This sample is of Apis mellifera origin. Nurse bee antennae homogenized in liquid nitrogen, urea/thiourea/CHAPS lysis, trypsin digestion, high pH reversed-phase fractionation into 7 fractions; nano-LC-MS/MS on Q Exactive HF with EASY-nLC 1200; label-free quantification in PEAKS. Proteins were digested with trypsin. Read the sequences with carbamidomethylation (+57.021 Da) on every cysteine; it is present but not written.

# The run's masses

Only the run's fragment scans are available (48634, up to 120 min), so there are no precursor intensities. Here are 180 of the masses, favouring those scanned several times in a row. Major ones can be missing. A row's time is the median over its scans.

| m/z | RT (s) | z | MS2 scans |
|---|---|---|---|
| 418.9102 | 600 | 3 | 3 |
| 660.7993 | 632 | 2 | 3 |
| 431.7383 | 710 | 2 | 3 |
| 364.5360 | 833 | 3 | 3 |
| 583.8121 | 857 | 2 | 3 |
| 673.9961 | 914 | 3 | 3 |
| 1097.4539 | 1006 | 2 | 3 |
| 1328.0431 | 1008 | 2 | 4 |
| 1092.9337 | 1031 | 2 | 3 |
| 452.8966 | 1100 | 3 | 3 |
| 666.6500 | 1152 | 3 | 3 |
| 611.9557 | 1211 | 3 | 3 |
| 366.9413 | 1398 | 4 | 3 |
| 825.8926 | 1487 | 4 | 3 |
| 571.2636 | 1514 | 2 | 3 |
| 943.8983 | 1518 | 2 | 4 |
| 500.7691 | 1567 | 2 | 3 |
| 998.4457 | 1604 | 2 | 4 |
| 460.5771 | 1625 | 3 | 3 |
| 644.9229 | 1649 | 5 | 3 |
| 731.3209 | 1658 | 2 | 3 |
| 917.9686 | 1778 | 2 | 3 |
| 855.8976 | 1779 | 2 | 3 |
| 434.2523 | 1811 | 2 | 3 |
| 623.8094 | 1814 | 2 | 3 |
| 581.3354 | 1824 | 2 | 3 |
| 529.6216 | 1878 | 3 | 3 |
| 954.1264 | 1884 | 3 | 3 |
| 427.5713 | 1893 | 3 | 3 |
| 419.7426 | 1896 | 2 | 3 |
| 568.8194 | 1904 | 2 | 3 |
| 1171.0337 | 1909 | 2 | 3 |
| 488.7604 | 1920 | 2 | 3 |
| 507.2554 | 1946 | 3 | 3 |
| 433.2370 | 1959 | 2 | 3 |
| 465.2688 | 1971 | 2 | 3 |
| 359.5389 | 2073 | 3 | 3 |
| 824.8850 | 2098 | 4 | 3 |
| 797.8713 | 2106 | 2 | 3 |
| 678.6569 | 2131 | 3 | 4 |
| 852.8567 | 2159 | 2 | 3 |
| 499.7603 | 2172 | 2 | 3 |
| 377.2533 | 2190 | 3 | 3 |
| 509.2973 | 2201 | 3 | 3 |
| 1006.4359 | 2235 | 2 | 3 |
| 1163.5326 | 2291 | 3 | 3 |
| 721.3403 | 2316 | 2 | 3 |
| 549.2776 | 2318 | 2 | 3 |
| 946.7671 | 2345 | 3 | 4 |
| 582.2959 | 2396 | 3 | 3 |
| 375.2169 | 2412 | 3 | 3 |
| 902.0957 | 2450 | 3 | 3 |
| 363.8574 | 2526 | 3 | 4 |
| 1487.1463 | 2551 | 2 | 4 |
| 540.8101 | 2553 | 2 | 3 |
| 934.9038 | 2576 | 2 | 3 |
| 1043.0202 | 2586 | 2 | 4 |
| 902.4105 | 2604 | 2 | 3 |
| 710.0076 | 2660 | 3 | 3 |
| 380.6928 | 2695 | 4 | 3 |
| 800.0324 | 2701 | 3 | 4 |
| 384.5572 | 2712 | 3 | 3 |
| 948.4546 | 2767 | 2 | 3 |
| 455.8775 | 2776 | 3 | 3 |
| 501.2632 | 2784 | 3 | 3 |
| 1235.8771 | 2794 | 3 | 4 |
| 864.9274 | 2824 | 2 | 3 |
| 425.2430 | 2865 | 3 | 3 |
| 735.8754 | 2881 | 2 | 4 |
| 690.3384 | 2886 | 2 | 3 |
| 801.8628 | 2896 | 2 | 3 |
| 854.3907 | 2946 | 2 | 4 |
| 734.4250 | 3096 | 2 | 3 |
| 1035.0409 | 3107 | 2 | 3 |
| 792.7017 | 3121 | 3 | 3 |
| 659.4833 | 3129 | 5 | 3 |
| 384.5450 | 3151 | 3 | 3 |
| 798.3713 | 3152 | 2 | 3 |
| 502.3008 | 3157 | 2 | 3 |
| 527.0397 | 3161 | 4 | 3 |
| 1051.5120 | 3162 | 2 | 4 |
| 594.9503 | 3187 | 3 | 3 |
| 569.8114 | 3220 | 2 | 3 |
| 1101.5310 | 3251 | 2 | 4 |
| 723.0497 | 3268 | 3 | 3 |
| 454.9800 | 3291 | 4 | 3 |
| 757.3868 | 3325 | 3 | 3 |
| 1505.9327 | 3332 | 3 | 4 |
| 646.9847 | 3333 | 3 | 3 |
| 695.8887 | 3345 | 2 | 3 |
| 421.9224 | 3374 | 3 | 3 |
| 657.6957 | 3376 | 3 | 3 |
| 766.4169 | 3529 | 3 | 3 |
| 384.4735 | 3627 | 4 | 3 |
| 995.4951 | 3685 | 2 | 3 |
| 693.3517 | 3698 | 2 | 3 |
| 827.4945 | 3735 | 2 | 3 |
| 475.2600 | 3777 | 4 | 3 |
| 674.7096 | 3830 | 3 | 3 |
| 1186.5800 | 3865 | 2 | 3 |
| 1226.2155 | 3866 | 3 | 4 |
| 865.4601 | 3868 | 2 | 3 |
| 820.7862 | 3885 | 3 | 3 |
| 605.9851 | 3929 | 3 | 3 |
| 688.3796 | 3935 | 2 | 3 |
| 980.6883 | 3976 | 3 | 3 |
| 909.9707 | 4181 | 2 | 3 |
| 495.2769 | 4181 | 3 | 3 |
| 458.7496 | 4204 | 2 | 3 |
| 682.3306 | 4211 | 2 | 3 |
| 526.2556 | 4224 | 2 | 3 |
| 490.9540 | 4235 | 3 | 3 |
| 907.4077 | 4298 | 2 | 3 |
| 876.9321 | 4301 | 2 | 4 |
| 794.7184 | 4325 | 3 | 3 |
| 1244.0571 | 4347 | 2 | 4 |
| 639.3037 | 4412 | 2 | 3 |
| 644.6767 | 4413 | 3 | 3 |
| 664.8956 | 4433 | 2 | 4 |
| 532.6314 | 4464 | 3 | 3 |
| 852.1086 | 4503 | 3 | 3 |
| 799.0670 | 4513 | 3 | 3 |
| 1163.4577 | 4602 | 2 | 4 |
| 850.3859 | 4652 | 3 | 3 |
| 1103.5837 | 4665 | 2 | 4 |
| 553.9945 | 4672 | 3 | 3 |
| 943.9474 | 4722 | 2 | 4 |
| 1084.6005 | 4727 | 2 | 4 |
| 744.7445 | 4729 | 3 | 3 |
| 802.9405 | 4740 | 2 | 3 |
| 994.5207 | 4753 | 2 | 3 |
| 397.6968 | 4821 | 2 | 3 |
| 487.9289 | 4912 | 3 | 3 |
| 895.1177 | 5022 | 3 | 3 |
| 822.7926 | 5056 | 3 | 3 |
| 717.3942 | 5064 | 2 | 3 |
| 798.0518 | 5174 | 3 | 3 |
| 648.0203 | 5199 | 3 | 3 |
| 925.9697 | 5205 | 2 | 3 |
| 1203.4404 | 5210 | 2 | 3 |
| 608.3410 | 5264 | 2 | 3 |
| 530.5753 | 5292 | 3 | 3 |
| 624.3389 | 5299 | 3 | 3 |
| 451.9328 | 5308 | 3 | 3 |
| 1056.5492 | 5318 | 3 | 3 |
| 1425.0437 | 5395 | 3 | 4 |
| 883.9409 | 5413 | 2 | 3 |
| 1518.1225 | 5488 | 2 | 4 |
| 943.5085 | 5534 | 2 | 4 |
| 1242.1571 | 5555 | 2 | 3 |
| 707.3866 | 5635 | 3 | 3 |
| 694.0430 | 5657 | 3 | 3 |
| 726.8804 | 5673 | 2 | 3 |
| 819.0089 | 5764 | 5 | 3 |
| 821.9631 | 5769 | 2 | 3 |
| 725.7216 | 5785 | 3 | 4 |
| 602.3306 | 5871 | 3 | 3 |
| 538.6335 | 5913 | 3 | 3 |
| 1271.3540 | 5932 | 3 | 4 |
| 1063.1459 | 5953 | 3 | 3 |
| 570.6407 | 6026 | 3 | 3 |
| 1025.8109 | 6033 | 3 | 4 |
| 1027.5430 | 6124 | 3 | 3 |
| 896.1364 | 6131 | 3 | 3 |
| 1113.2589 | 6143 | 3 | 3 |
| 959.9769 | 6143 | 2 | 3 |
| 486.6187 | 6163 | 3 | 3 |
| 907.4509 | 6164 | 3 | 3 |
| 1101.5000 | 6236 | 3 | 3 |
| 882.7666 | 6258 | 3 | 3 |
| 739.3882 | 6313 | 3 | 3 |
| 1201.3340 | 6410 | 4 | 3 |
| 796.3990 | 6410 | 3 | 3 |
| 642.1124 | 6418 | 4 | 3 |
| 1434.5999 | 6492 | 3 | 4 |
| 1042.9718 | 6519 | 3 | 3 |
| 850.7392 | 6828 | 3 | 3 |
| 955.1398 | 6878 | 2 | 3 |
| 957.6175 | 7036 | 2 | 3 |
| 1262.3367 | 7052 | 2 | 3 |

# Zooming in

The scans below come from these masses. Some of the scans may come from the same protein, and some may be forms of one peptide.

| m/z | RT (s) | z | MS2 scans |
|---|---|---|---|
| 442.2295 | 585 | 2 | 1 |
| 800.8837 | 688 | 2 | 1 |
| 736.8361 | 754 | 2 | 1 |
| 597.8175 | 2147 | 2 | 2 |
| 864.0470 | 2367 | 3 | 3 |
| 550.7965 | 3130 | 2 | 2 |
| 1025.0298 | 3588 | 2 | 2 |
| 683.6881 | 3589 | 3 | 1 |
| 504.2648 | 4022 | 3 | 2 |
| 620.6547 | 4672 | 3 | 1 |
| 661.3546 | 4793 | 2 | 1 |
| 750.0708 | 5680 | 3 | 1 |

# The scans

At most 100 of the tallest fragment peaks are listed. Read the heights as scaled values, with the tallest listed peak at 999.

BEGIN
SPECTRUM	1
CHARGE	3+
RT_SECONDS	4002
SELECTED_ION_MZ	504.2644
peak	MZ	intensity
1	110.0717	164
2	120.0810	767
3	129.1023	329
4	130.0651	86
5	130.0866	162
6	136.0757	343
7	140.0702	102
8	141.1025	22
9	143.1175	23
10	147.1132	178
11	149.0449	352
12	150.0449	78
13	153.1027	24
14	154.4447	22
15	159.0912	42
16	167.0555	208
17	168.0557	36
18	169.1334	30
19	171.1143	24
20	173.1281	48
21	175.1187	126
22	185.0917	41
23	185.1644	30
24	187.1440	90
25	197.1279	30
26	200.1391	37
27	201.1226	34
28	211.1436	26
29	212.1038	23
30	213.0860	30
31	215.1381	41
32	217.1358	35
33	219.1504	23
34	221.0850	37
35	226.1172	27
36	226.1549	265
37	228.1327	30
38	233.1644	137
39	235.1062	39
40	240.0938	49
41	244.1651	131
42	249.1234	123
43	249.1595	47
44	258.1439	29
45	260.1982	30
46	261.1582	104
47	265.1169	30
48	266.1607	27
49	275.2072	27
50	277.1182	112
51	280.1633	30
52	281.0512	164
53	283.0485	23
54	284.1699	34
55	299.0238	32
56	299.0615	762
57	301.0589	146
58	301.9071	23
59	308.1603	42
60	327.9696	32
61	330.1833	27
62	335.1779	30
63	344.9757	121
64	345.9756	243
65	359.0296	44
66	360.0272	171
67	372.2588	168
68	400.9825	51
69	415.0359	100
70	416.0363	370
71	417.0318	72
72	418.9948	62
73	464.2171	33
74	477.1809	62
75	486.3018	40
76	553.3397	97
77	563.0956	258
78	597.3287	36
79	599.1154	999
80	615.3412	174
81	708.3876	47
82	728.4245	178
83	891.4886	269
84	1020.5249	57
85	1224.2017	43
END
Ranked matches:
* ETLFEYLENPKK, secure, 99%
What each peak is:
  120.08 imm F
  129.10 y1-18
  130.09 y1-17
  136.08 imm Y
  147.11 y1
  213.09 b2-18
  275.21 y2
  372.26 y3
  486.30 y4
  597.33 y5-18
  615.34 y5
  728.42 y6
  891.49 y7
  1020.52 y8

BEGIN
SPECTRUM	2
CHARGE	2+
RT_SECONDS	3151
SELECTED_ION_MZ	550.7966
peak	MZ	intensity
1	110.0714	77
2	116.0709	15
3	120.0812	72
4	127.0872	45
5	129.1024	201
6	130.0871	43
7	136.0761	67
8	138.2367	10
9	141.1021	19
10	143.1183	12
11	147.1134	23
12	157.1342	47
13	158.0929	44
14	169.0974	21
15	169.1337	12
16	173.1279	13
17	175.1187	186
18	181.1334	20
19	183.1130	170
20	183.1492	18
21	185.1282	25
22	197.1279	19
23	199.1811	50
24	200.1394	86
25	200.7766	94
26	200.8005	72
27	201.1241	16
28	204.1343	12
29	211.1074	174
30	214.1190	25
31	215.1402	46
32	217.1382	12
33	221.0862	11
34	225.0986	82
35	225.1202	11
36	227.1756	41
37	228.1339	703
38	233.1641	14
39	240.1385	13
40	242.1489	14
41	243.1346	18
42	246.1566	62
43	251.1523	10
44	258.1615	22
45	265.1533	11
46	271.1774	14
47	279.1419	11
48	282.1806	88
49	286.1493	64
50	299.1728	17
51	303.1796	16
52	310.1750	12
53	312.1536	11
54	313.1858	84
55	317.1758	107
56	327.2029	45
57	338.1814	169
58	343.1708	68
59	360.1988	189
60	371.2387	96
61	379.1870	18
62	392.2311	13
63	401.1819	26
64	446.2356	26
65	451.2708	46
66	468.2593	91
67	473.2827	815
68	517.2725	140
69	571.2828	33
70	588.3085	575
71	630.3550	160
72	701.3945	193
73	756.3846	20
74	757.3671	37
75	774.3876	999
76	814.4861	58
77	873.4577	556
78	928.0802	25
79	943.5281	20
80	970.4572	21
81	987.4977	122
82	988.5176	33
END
Ranked matches:
* LNVWDIGGAR, secure, 99%
What each peak is:
  158.09 y1-17
  175.12 y1
  200.14 a2
  211.11 b2-17
  214.12 internal NV
  228.13 b2
  246.16 y2
  286.15 y3-17
  299.17 internal IGGA
  303.18 y3
  310.18 b3-17
  327.20 b3
  343.17 y4-17
  360.20 y4
  379.19 y7-17(2+)
  401.18 internal VWD
  473.28 y5
  571.28 y6-17
  588.31 y6
  756.38 y7-18
  757.37 y7-17
  774.39 y7
  873.46 y8
  987.50 y9
Likely also present: GVELALAAEAR (2+), giving y4 446.24, y5 517.27, y6 630.36, y7 701.39

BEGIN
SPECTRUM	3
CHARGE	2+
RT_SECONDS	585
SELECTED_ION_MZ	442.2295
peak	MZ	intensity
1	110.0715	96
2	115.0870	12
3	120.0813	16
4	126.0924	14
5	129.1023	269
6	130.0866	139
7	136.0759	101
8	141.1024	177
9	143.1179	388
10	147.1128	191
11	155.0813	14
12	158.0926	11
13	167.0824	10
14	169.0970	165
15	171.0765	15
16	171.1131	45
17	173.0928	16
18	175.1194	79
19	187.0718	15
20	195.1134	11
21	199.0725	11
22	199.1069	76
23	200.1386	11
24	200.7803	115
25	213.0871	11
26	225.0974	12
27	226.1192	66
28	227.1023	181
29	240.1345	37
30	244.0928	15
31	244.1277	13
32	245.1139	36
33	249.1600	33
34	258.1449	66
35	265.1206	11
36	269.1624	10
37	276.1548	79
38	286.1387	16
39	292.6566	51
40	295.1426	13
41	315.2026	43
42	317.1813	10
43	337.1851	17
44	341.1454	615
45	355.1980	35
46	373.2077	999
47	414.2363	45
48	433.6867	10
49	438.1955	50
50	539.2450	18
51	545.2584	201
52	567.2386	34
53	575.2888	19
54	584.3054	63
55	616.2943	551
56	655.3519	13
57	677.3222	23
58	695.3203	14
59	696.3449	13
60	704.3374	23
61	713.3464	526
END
Ranked matches:
* GIPAGDPEK, secure, 99%
What each peak is:
  129.10 y1-18
  130.09 y1-17
  141.10 internal PA-28
  143.12 a2
  147.11 y1
  169.10 internal PA
  171.11 b2
  199.11 internal PE-28
  213.09 internal DP
  226.12 internal PAG
  227.10 internal PE
  244.09 internal AGD
  258.14 y2-18
  276.15 y2
  341.15 internal PAGD
  355.20 y3-18
  373.21 y3
  438.20 internal PAGDP
  545.26 y5
  567.24 internal PAGDPE
  616.29 y6
  713.35 y7

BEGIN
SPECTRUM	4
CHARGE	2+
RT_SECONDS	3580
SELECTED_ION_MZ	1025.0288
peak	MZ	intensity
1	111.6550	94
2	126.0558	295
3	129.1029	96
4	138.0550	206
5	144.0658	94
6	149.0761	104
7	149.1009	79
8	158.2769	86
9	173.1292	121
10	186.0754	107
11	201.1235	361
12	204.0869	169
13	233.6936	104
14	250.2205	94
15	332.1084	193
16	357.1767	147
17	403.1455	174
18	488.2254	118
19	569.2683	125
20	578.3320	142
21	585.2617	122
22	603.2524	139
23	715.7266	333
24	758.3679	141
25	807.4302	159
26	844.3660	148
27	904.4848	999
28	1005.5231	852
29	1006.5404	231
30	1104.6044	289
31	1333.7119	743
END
Ranked matches:
* SLASEDITQVTPTQGFNIK, secure, 99%
What each peak is:
  129.10 y1-18
  173.13 a2
  201.12 b2
  332.11 internal SED
  403.15 internal ASED
  488.23 b5
  578.33 y5
  585.26 b6-18
  603.25 b6
  807.43 y7
  904.48 y8
  1005.52 y9
  1104.60 y10
  1333.71 y12

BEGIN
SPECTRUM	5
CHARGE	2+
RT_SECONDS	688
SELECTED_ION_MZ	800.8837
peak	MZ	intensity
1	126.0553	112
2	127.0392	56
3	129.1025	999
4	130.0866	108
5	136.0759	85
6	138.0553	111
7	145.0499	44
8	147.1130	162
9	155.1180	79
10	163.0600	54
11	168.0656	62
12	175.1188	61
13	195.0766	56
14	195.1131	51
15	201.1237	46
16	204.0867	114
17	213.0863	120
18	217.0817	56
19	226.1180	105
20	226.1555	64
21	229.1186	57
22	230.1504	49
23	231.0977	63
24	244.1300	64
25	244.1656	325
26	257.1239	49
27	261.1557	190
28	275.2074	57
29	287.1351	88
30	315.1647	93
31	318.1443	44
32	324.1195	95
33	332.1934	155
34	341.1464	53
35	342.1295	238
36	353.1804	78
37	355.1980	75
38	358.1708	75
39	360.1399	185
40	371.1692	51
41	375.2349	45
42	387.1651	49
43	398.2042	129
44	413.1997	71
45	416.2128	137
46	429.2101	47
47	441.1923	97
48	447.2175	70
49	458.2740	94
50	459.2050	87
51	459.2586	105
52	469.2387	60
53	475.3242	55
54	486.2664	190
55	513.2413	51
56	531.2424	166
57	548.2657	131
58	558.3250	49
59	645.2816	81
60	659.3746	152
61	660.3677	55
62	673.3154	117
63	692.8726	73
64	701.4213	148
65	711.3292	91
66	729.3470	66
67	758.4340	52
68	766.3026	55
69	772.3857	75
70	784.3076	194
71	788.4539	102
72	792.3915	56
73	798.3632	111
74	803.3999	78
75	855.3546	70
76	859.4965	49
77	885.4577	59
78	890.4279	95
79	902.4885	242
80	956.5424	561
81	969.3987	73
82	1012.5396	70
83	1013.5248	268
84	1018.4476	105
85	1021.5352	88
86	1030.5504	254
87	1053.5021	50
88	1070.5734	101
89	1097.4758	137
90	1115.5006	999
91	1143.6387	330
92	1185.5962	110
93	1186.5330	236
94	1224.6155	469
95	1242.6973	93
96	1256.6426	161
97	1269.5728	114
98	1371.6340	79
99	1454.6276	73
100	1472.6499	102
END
Ranked matches:
* KTGQAPGYSYTDANK, secure, 99%
What each peak is:
  129.10 y1-18
  130.09 y1-17
  136.08 imm Y
  147.11 y1
  226.12 internal APG
  230.15 b2
  244.13 y2-17
  257.12 internal GQA
  261.16 y2
  287.14 internal TGQ
  315.16 y3-17
  318.14 internal PGY
  332.19 y3
  358.17 internal TGQA
  398.20 b4-17
  429.21 y4-18
  447.22 y4
  458.27 a5
  469.24 b5-17
  486.27 b5
  531.24 y5-17
  548.27 y5
  711.33 y6
  798.36 y7
  803.40 b8
  890.43 b9
  1018.45 y9
  1053.50 b10
  1097.48 y10-18
  1115.50 y10
  1186.53 y11
  1269.57 b12
  1371.63 y13
  1472.65 y14
Likely also present: ETEVIQNSPETVKK (2+), giving b2 231.10, y2 275.21, b3 360.14, b4 459.21, y4 475.32, y6 701.42, y7 788.45, y8 902.49, y9 1030.55, y10 1143.64, y11 1242.70

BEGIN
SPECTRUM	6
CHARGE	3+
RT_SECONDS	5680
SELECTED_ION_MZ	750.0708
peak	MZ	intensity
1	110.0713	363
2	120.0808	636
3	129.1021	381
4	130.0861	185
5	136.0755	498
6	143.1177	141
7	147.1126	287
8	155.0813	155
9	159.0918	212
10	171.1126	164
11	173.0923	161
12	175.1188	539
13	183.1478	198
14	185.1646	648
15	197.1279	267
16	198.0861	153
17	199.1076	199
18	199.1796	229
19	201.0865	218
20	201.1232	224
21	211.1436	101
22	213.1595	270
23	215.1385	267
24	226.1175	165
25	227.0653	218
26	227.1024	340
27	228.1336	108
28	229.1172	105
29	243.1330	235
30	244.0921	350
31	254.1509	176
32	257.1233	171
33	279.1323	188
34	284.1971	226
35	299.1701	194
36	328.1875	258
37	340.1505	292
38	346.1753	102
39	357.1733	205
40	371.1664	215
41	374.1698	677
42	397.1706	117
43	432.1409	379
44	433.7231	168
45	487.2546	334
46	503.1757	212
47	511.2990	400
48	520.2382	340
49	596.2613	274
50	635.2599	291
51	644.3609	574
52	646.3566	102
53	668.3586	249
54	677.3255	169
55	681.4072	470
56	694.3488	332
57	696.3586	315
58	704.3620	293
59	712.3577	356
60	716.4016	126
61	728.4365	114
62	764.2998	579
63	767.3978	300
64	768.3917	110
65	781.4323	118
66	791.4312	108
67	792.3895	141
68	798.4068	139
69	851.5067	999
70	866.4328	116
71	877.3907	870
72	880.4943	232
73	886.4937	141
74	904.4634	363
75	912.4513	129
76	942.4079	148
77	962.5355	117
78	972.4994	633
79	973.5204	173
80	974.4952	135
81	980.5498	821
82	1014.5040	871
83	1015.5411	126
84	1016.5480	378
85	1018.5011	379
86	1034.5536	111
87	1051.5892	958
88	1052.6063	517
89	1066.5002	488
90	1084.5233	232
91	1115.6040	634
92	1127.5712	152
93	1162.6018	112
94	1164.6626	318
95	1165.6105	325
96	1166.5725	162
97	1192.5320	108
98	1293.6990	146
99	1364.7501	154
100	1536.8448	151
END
Ranked matches:
* QDLGQAVTAAEIAEGLGLHNIK, secure, 99%
What each peak is:
  110.07 imm H
  129.10 y1-18
  130.09 y1-17
  147.11 y1
  227.07 b2-17
  228.13 internal GLG
  244.09 b2
  257.12 internal GQA
  284.20 internal LGL
  299.17 internal LGQ
  340.15 b3-17
  357.17 b3
  397.17 b4-17
  511.30 y4
  596.26 b6-17
  681.41 y6
  694.35 b7-18
  712.36 b7
  851.51 y8
  866.43 b9-18
  962.54 y9-18
  980.55 y9
  1034.55 y10-17
  1051.59 y10
  1066.50 b11-18
  1084.52 b11
  1164.66 y11
  1293.70 y12
  1364.75 y13
  1536.84 y15
Likely also present: QENLNLDDIDSLLEDESER (3+), giving y1 175.12, y4 520.24, y5 635.26, y6 764.30, y7 877.39, b8 942.41, y10 1192.53

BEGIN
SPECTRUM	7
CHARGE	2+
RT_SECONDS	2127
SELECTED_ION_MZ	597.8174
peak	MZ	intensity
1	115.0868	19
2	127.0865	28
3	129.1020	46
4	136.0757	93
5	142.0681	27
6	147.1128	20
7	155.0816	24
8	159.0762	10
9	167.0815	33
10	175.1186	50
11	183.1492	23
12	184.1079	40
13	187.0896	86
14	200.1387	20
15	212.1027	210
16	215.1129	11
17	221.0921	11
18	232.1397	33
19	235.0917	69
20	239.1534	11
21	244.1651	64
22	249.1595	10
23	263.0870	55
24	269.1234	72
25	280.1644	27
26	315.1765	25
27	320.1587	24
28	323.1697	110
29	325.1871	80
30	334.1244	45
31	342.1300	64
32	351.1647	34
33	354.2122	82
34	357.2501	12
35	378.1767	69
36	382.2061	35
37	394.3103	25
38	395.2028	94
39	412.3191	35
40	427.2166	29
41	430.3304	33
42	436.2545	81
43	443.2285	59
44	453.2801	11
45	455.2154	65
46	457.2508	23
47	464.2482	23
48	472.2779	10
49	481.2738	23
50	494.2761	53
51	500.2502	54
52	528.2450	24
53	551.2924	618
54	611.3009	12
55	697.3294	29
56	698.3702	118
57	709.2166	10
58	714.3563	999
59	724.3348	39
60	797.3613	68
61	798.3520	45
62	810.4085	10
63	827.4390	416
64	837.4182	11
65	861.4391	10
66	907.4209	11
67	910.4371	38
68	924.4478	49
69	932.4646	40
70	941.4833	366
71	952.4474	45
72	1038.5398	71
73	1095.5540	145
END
Ranked matches:
* VGPNLYGVYGR, secure, 99%
What each peak is:
  127.09 internal GP-28
  129.10 a2
  136.08 imm Y
  155.08 internal GP
  175.12 y1
  184.11 internal PN-28
  212.10 internal PN
  215.11 y2-17
  221.09 internal YG
  232.14 y2
  269.12 internal GPN
  320.16 internal YGV
  325.19 internal PNL
  351.16 b4-17
  378.18 y3-17
  382.21 internal GPNL
  395.20 y3
  453.28 a5
  464.25 b5-17
  481.27 b5
  494.28 y4
  551.29 y5
  697.33 y6-17
  714.36 y6
  810.41 y7-17
  827.44 y7
  924.45 y8-17
  941.48 y8
  1038.54 y9
  1095.55 y10

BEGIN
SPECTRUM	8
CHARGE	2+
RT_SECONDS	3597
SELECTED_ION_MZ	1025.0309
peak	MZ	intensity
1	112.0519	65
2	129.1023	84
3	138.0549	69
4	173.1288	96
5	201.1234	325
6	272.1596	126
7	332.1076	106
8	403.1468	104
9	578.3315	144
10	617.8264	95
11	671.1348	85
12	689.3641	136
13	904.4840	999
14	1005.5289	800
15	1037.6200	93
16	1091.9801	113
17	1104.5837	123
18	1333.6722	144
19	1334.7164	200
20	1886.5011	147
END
Same precursor as scan 4 and at about the same time. The peaks in common include scan 4's b2, y5, y8, y9 and y10.
Ranked matches:
* SLASEDITQVTPTQGFNIK, probable, 90%
What each peak is:
  129.10 y1-18
  173.13 a2
  201.12 b2
  272.16 b3
  332.11 internal SED
  403.15 internal ASED
  578.33 y5
  689.36 y6-17
  904.48 y8
  1005.53 y9
  1104.58 y10

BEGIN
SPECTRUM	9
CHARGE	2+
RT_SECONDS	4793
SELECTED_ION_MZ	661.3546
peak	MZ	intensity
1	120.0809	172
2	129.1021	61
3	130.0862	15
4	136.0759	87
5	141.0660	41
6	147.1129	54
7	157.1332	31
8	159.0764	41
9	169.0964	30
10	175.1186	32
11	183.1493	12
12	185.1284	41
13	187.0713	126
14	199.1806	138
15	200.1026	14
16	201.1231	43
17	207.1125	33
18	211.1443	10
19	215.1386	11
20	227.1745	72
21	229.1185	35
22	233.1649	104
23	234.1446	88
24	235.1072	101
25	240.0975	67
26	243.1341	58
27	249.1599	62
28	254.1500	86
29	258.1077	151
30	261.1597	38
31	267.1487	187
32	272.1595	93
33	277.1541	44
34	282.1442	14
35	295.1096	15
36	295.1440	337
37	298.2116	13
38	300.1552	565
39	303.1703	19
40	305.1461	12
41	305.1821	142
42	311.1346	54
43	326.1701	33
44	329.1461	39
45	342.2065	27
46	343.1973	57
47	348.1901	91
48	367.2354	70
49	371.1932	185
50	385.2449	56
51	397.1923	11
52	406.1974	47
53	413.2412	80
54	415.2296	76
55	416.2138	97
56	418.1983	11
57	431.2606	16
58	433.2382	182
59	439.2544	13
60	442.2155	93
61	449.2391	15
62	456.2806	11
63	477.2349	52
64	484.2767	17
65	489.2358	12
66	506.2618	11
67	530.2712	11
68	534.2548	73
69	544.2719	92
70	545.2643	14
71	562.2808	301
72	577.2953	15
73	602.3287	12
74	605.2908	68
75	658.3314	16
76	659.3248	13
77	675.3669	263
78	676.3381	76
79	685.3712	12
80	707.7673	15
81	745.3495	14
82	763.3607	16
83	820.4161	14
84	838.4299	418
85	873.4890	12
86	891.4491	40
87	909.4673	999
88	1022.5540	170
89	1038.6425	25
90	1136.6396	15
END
Ranked matches:
* ADLIAYIEQASK, secure, 99%
What each peak is:
  129.10 y1-18
  130.09 y1-17
  136.08 imm Y
  147.11 y1
  157.13 internal IA-28
  159.08 a2
  185.13 internal IA
  187.07 b2
  199.18 internal LI-28
  200.10 internal QA
  201.12 internal DL-28
  207.11 internal AY-28
  215.14 internal IE-28
  227.17 internal LI
  229.12 internal DL
  234.14 y2
  235.11 internal AY
  240.10 internal EQ-18
  243.13 internal IE
  249.16 internal YI-28
  258.11 internal EQ
  272.16 a3
  277.15 internal YI
  282.14 b3-18
  298.21 internal LIA
  300.16 b3
  305.18 y3
  311.13 internal EQA-18
  329.15 internal EQA
  348.19 internal IAY
  371.19 internal IEQ
  385.24 a4
  406.20 internal YIE
  413.24 b4
  415.23 y4-18
  416.21 y4-17
  433.24 y4
  456.28 a5
  477.23 internal AYIE
  484.28 b5
  534.25 internal YIEQ
  544.27 y5-18
  562.28 y5
  675.37 y6
  820.42 y7-18
  838.43 y7
  891.45 y8-18
  909.47 y8
  1022.55 y9

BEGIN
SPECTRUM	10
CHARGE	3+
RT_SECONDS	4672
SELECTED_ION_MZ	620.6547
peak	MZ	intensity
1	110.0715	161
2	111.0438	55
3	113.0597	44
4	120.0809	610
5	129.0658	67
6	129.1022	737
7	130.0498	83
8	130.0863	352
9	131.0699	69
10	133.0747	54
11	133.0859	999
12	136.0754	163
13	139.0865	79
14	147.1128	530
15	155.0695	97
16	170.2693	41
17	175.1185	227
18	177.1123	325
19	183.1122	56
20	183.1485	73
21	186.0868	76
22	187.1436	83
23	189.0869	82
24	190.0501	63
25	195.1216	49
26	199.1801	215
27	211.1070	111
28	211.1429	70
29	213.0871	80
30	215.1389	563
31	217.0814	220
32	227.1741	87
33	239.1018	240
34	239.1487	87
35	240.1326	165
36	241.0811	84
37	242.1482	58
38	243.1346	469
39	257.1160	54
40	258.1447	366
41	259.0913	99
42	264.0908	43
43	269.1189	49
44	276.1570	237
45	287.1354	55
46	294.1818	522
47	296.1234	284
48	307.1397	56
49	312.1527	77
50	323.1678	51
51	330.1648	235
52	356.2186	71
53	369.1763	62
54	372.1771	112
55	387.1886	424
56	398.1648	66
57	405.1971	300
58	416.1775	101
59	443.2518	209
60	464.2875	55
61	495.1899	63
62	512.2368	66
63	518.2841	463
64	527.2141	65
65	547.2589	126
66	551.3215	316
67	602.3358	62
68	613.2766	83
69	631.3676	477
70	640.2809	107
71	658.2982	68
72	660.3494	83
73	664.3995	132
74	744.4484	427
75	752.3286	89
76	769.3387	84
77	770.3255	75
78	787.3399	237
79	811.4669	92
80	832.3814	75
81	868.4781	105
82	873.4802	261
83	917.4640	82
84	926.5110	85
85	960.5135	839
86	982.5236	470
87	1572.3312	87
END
Ranked matches:
* LEETGQELSELLLEEK, secure, 99%
What each peak is:
  129.10 y1-18
  130.09 y1-17
  147.11 y1
  215.14 a2
  243.13 b2
  258.14 y2-18
  276.16 y2
  287.14 internal TGQ
  312.15 internal ELS-18
  330.16 internal ELS
  356.22 internal ELL
  372.18 b3
  387.19 y3-18
  405.20 y3
  416.18 internal ETGQ
  443.25 internal LSEL
  512.24 b5-18
  518.28 y4
  631.37 y5
  640.28 b6-18
  658.30 b6
  744.45 y6
  769.34 b7-18
  770.33 b7-17
  787.34 b7
  873.48 y7
  960.51 y8

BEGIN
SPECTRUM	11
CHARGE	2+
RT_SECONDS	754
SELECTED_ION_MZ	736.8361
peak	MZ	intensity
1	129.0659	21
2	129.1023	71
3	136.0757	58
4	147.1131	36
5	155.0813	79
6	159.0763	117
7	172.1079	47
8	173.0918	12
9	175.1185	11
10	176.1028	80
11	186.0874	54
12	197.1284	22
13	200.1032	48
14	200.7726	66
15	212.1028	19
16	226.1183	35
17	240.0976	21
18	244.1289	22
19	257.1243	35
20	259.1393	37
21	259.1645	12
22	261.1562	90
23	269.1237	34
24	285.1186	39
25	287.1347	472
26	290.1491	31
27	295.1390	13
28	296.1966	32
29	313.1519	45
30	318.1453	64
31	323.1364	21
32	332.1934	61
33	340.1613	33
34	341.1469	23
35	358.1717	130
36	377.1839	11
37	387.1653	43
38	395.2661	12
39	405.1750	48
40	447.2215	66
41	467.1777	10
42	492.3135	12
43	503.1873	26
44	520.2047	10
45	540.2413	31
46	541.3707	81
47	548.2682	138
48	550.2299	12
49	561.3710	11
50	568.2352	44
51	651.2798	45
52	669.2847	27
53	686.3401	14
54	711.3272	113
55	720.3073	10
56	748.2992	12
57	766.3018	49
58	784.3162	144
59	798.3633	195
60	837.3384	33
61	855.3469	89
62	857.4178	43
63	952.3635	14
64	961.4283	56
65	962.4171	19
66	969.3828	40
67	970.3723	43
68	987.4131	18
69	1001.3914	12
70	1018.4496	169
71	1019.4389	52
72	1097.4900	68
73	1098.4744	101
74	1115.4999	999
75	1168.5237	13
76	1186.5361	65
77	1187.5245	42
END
Compared with scan 5, this peptide measures about 128.10 Da lighter. Shared peaks include scan 5's y3, y4, y5, y6, y7, y9, y10 and y11. Shifted by that mass: that scan's b5 to 358.17 (b4 here).
Ranked matches:
* TGQAPGYSYTDANK, secure, 99%
What each peak is:
  129.10 y1-18
  136.08 imm Y
  147.11 y1
  155.08 internal PG
  159.08 b2
  172.11 internal QA-28
  186.09 internal GQ
  200.10 internal QA
  226.12 internal APG
  244.13 y2-17
  257.12 internal GQA
  259.14 a3
  261.16 y2
  269.12 b3-18
  287.13 b3
  318.15 internal PGY
  332.19 y3
  340.16 b4-18
  341.15 b4-17
  358.17 b4
  405.18 internal PGYS
  447.22 y4
  467.18 internal SYTD
  548.27 y5
  669.28 internal PGYSYT
  711.33 y6
  798.36 y7
  961.43 y8
  1018.45 y9
  1097.49 y10-18
  1098.47 y10-17
  1115.50 y10
  1168.52 y11-18
  1186.54 y11

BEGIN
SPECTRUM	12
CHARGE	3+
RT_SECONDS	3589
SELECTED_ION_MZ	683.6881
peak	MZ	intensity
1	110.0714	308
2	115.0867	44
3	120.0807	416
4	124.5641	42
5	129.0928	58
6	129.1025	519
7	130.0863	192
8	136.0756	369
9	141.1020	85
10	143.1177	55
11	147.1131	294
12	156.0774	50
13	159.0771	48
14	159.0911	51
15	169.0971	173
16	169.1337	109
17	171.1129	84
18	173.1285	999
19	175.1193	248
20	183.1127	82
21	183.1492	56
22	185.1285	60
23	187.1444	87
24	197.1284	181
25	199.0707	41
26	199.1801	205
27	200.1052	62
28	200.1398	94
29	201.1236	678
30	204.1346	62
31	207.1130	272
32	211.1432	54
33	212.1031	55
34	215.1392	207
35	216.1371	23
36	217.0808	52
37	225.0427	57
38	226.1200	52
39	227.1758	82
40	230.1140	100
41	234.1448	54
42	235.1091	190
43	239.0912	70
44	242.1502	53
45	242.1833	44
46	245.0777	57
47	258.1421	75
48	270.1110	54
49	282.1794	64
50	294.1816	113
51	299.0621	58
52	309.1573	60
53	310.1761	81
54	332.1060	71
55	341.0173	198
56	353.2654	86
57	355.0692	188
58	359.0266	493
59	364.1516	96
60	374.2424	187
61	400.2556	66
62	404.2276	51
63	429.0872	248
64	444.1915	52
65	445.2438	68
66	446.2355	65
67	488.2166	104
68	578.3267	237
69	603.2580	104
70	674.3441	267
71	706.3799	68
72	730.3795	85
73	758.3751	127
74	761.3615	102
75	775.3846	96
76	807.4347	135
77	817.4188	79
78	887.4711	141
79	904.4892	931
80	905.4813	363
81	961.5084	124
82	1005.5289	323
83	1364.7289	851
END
Same neutral mass as scan 4, at another charge and at about the same time. Recurring here: that scan's b2, b6, y5, y7, y8 and y9.
Ranked matches:
* SLASEDITQVTPTQGFNIK, secure, 99%
What each peak is:
  120.08 imm F
  129.10 y1-18
  130.09 y1-17
  147.11 y1
  173.13 a2
  183.11 b2-18
  201.12 b2
  332.11 internal SED
  374.24 y3
  404.23 y7(2+)
  578.33 y5
  603.26 b6
  706.38 y6
  807.43 y7
  887.47 y8-17
  904.49 y8
  1005.53 y9

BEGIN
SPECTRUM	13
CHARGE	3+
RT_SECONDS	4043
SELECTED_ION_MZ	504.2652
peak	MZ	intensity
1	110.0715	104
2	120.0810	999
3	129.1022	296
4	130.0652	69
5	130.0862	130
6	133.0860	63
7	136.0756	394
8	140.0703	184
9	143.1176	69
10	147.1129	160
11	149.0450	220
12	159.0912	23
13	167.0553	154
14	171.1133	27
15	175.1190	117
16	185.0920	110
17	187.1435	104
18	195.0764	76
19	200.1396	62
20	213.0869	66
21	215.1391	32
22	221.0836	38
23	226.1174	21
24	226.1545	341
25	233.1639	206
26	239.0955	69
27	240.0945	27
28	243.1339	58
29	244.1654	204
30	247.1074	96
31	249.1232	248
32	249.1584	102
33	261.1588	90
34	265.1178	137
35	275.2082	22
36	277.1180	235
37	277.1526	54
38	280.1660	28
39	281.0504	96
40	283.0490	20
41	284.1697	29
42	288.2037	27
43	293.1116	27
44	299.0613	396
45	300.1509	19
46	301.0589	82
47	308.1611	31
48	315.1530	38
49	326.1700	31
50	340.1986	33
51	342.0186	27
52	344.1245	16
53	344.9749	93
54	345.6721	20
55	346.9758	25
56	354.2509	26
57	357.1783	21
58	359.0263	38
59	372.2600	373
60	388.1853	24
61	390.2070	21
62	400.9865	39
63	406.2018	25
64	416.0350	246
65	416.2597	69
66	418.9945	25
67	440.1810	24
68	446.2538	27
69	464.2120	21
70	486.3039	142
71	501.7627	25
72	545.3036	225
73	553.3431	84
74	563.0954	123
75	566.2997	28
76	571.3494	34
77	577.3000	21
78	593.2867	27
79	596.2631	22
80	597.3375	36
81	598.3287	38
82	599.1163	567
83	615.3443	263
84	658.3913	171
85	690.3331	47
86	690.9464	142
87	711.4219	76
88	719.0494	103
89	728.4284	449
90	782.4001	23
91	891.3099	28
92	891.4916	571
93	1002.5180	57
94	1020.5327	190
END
The same precursor as scan 1. Shared peaks include scan 1's y1, y2, y3, y4, y5, y6, y7 and y8.
Ranked matches:
* ETLFEYLENPKK, secure, 99%
What each peak is:
  120.08 imm F
  129.10 y1-18
  130.09 y1-17
  136.08 imm Y
  147.11 y1
  213.09 b2-18
  275.21 y2
  326.17 b3-18
  340.20 internal NPK
  354.25 y3-18
  357.18 internal LEN
  372.26 y3
  440.18 internal FEY
  446.25 y7(2+)
  486.30 y4
  501.76 y8-18(2+)
  597.34 y5-18
  615.34 y5
  728.43 y6
  891.49 y7
  1002.52 y8-18
  1020.53 y8

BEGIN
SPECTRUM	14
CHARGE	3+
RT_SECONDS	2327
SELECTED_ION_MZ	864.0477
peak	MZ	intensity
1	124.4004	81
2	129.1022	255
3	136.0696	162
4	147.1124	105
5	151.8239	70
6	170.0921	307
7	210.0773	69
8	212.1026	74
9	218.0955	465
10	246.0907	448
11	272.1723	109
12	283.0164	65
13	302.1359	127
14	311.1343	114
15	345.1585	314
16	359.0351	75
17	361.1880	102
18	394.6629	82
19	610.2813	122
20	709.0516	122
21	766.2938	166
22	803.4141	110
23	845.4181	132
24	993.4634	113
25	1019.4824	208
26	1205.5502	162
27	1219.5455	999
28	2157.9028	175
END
Ranked matches:
* NMVGPGEVDDDLEPEVKDECNTK, probable, 90%
What each peak is:
  129.10 y1-18
  147.11 y1
  212.10 internal GPG
  218.10 a2
  246.09 b2
  345.16 b3
  610.28 y10(2+)
  766.29 y6
  993.46 y8
  1219.55 y10

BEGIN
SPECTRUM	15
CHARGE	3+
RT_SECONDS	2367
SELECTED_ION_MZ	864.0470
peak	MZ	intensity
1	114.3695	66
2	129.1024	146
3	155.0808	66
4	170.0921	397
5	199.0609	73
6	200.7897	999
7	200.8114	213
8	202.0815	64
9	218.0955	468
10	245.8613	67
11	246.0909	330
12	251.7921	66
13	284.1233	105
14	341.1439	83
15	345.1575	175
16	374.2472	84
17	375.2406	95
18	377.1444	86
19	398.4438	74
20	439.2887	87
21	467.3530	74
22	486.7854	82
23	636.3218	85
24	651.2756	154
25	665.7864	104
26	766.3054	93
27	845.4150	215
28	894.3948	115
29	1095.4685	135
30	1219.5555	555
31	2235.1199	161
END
The same precursor as scan 14. Shared peaks include scan 14's b2, b3, y6 and y10.
Ranked matches:
* NMVGPGEVDDDLEPEVKDECNTK, probable, 90%
What each peak is:
  129.10 y1-18
  218.10 a2
  246.09 b2
  284.12 internal PGE
  341.14 internal GPGE
  345.16 b3
  651.28 y5
  766.31 y6
  894.39 y7
  1219.56 y10

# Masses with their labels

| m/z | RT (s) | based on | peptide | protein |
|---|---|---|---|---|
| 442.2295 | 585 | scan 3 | GIPAGDPEK | cytC |
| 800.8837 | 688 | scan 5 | KTGQAPGYSYTDANK | cytC |
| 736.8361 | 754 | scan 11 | TGQAPGYSYTDANK | cytC |
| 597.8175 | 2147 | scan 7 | VGPNLYGVYGR | cytC |
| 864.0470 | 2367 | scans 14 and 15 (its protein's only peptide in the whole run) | NMVGPGEVDDDLEPEVKDECNTK | Splicing factor 45 (A0A7M7R3W0) (rests on one peptide) |
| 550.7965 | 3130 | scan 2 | LNVWDIGGAR | ADP-ribosylation factor-like protein 3 (A0A7M7R2R4) |
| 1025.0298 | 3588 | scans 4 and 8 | SLASEDITQVTPTQGFNIK | ADP-ribosylation factor-like protein 3 (A0A7M7R2R4) |
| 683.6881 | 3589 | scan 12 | SLASEDITQVTPTQGFNIK | ADP-ribosylation factor-like protein 3 (A0A7M7R2R4) |
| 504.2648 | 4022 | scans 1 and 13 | ETLFEYLENPKK | cytC |
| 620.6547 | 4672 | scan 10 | LEETGQELSELLLEEK | ADP-ribosylation factor-like protein 3 (A0A7M7R2R4) |
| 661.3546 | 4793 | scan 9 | ADLIAYIEQASK | cytC |
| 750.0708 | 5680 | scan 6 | QDLGQAVTAAEIAEGLGLHNIK | ADP-ribosylation factor-like protein 3 (A0A7M7R2R4) |

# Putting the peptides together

- Scans 1, 3, 5, 7, 9, 11 and 13: 6 peptides of Cytochrome c (cytC, P00038). These scans cover residues 2-10, 33-58, 67-78 and 97-108 of its 108 residues.
- Scans 2, 4, 6, 8, 10 and 12: 4 peptides of ADP-ribosylation factor-like protein 3 (408522, A0A7M7R2R4). These scans cover residues 36-54, 63-72, 100-115 and 128-149 of its 180 residues.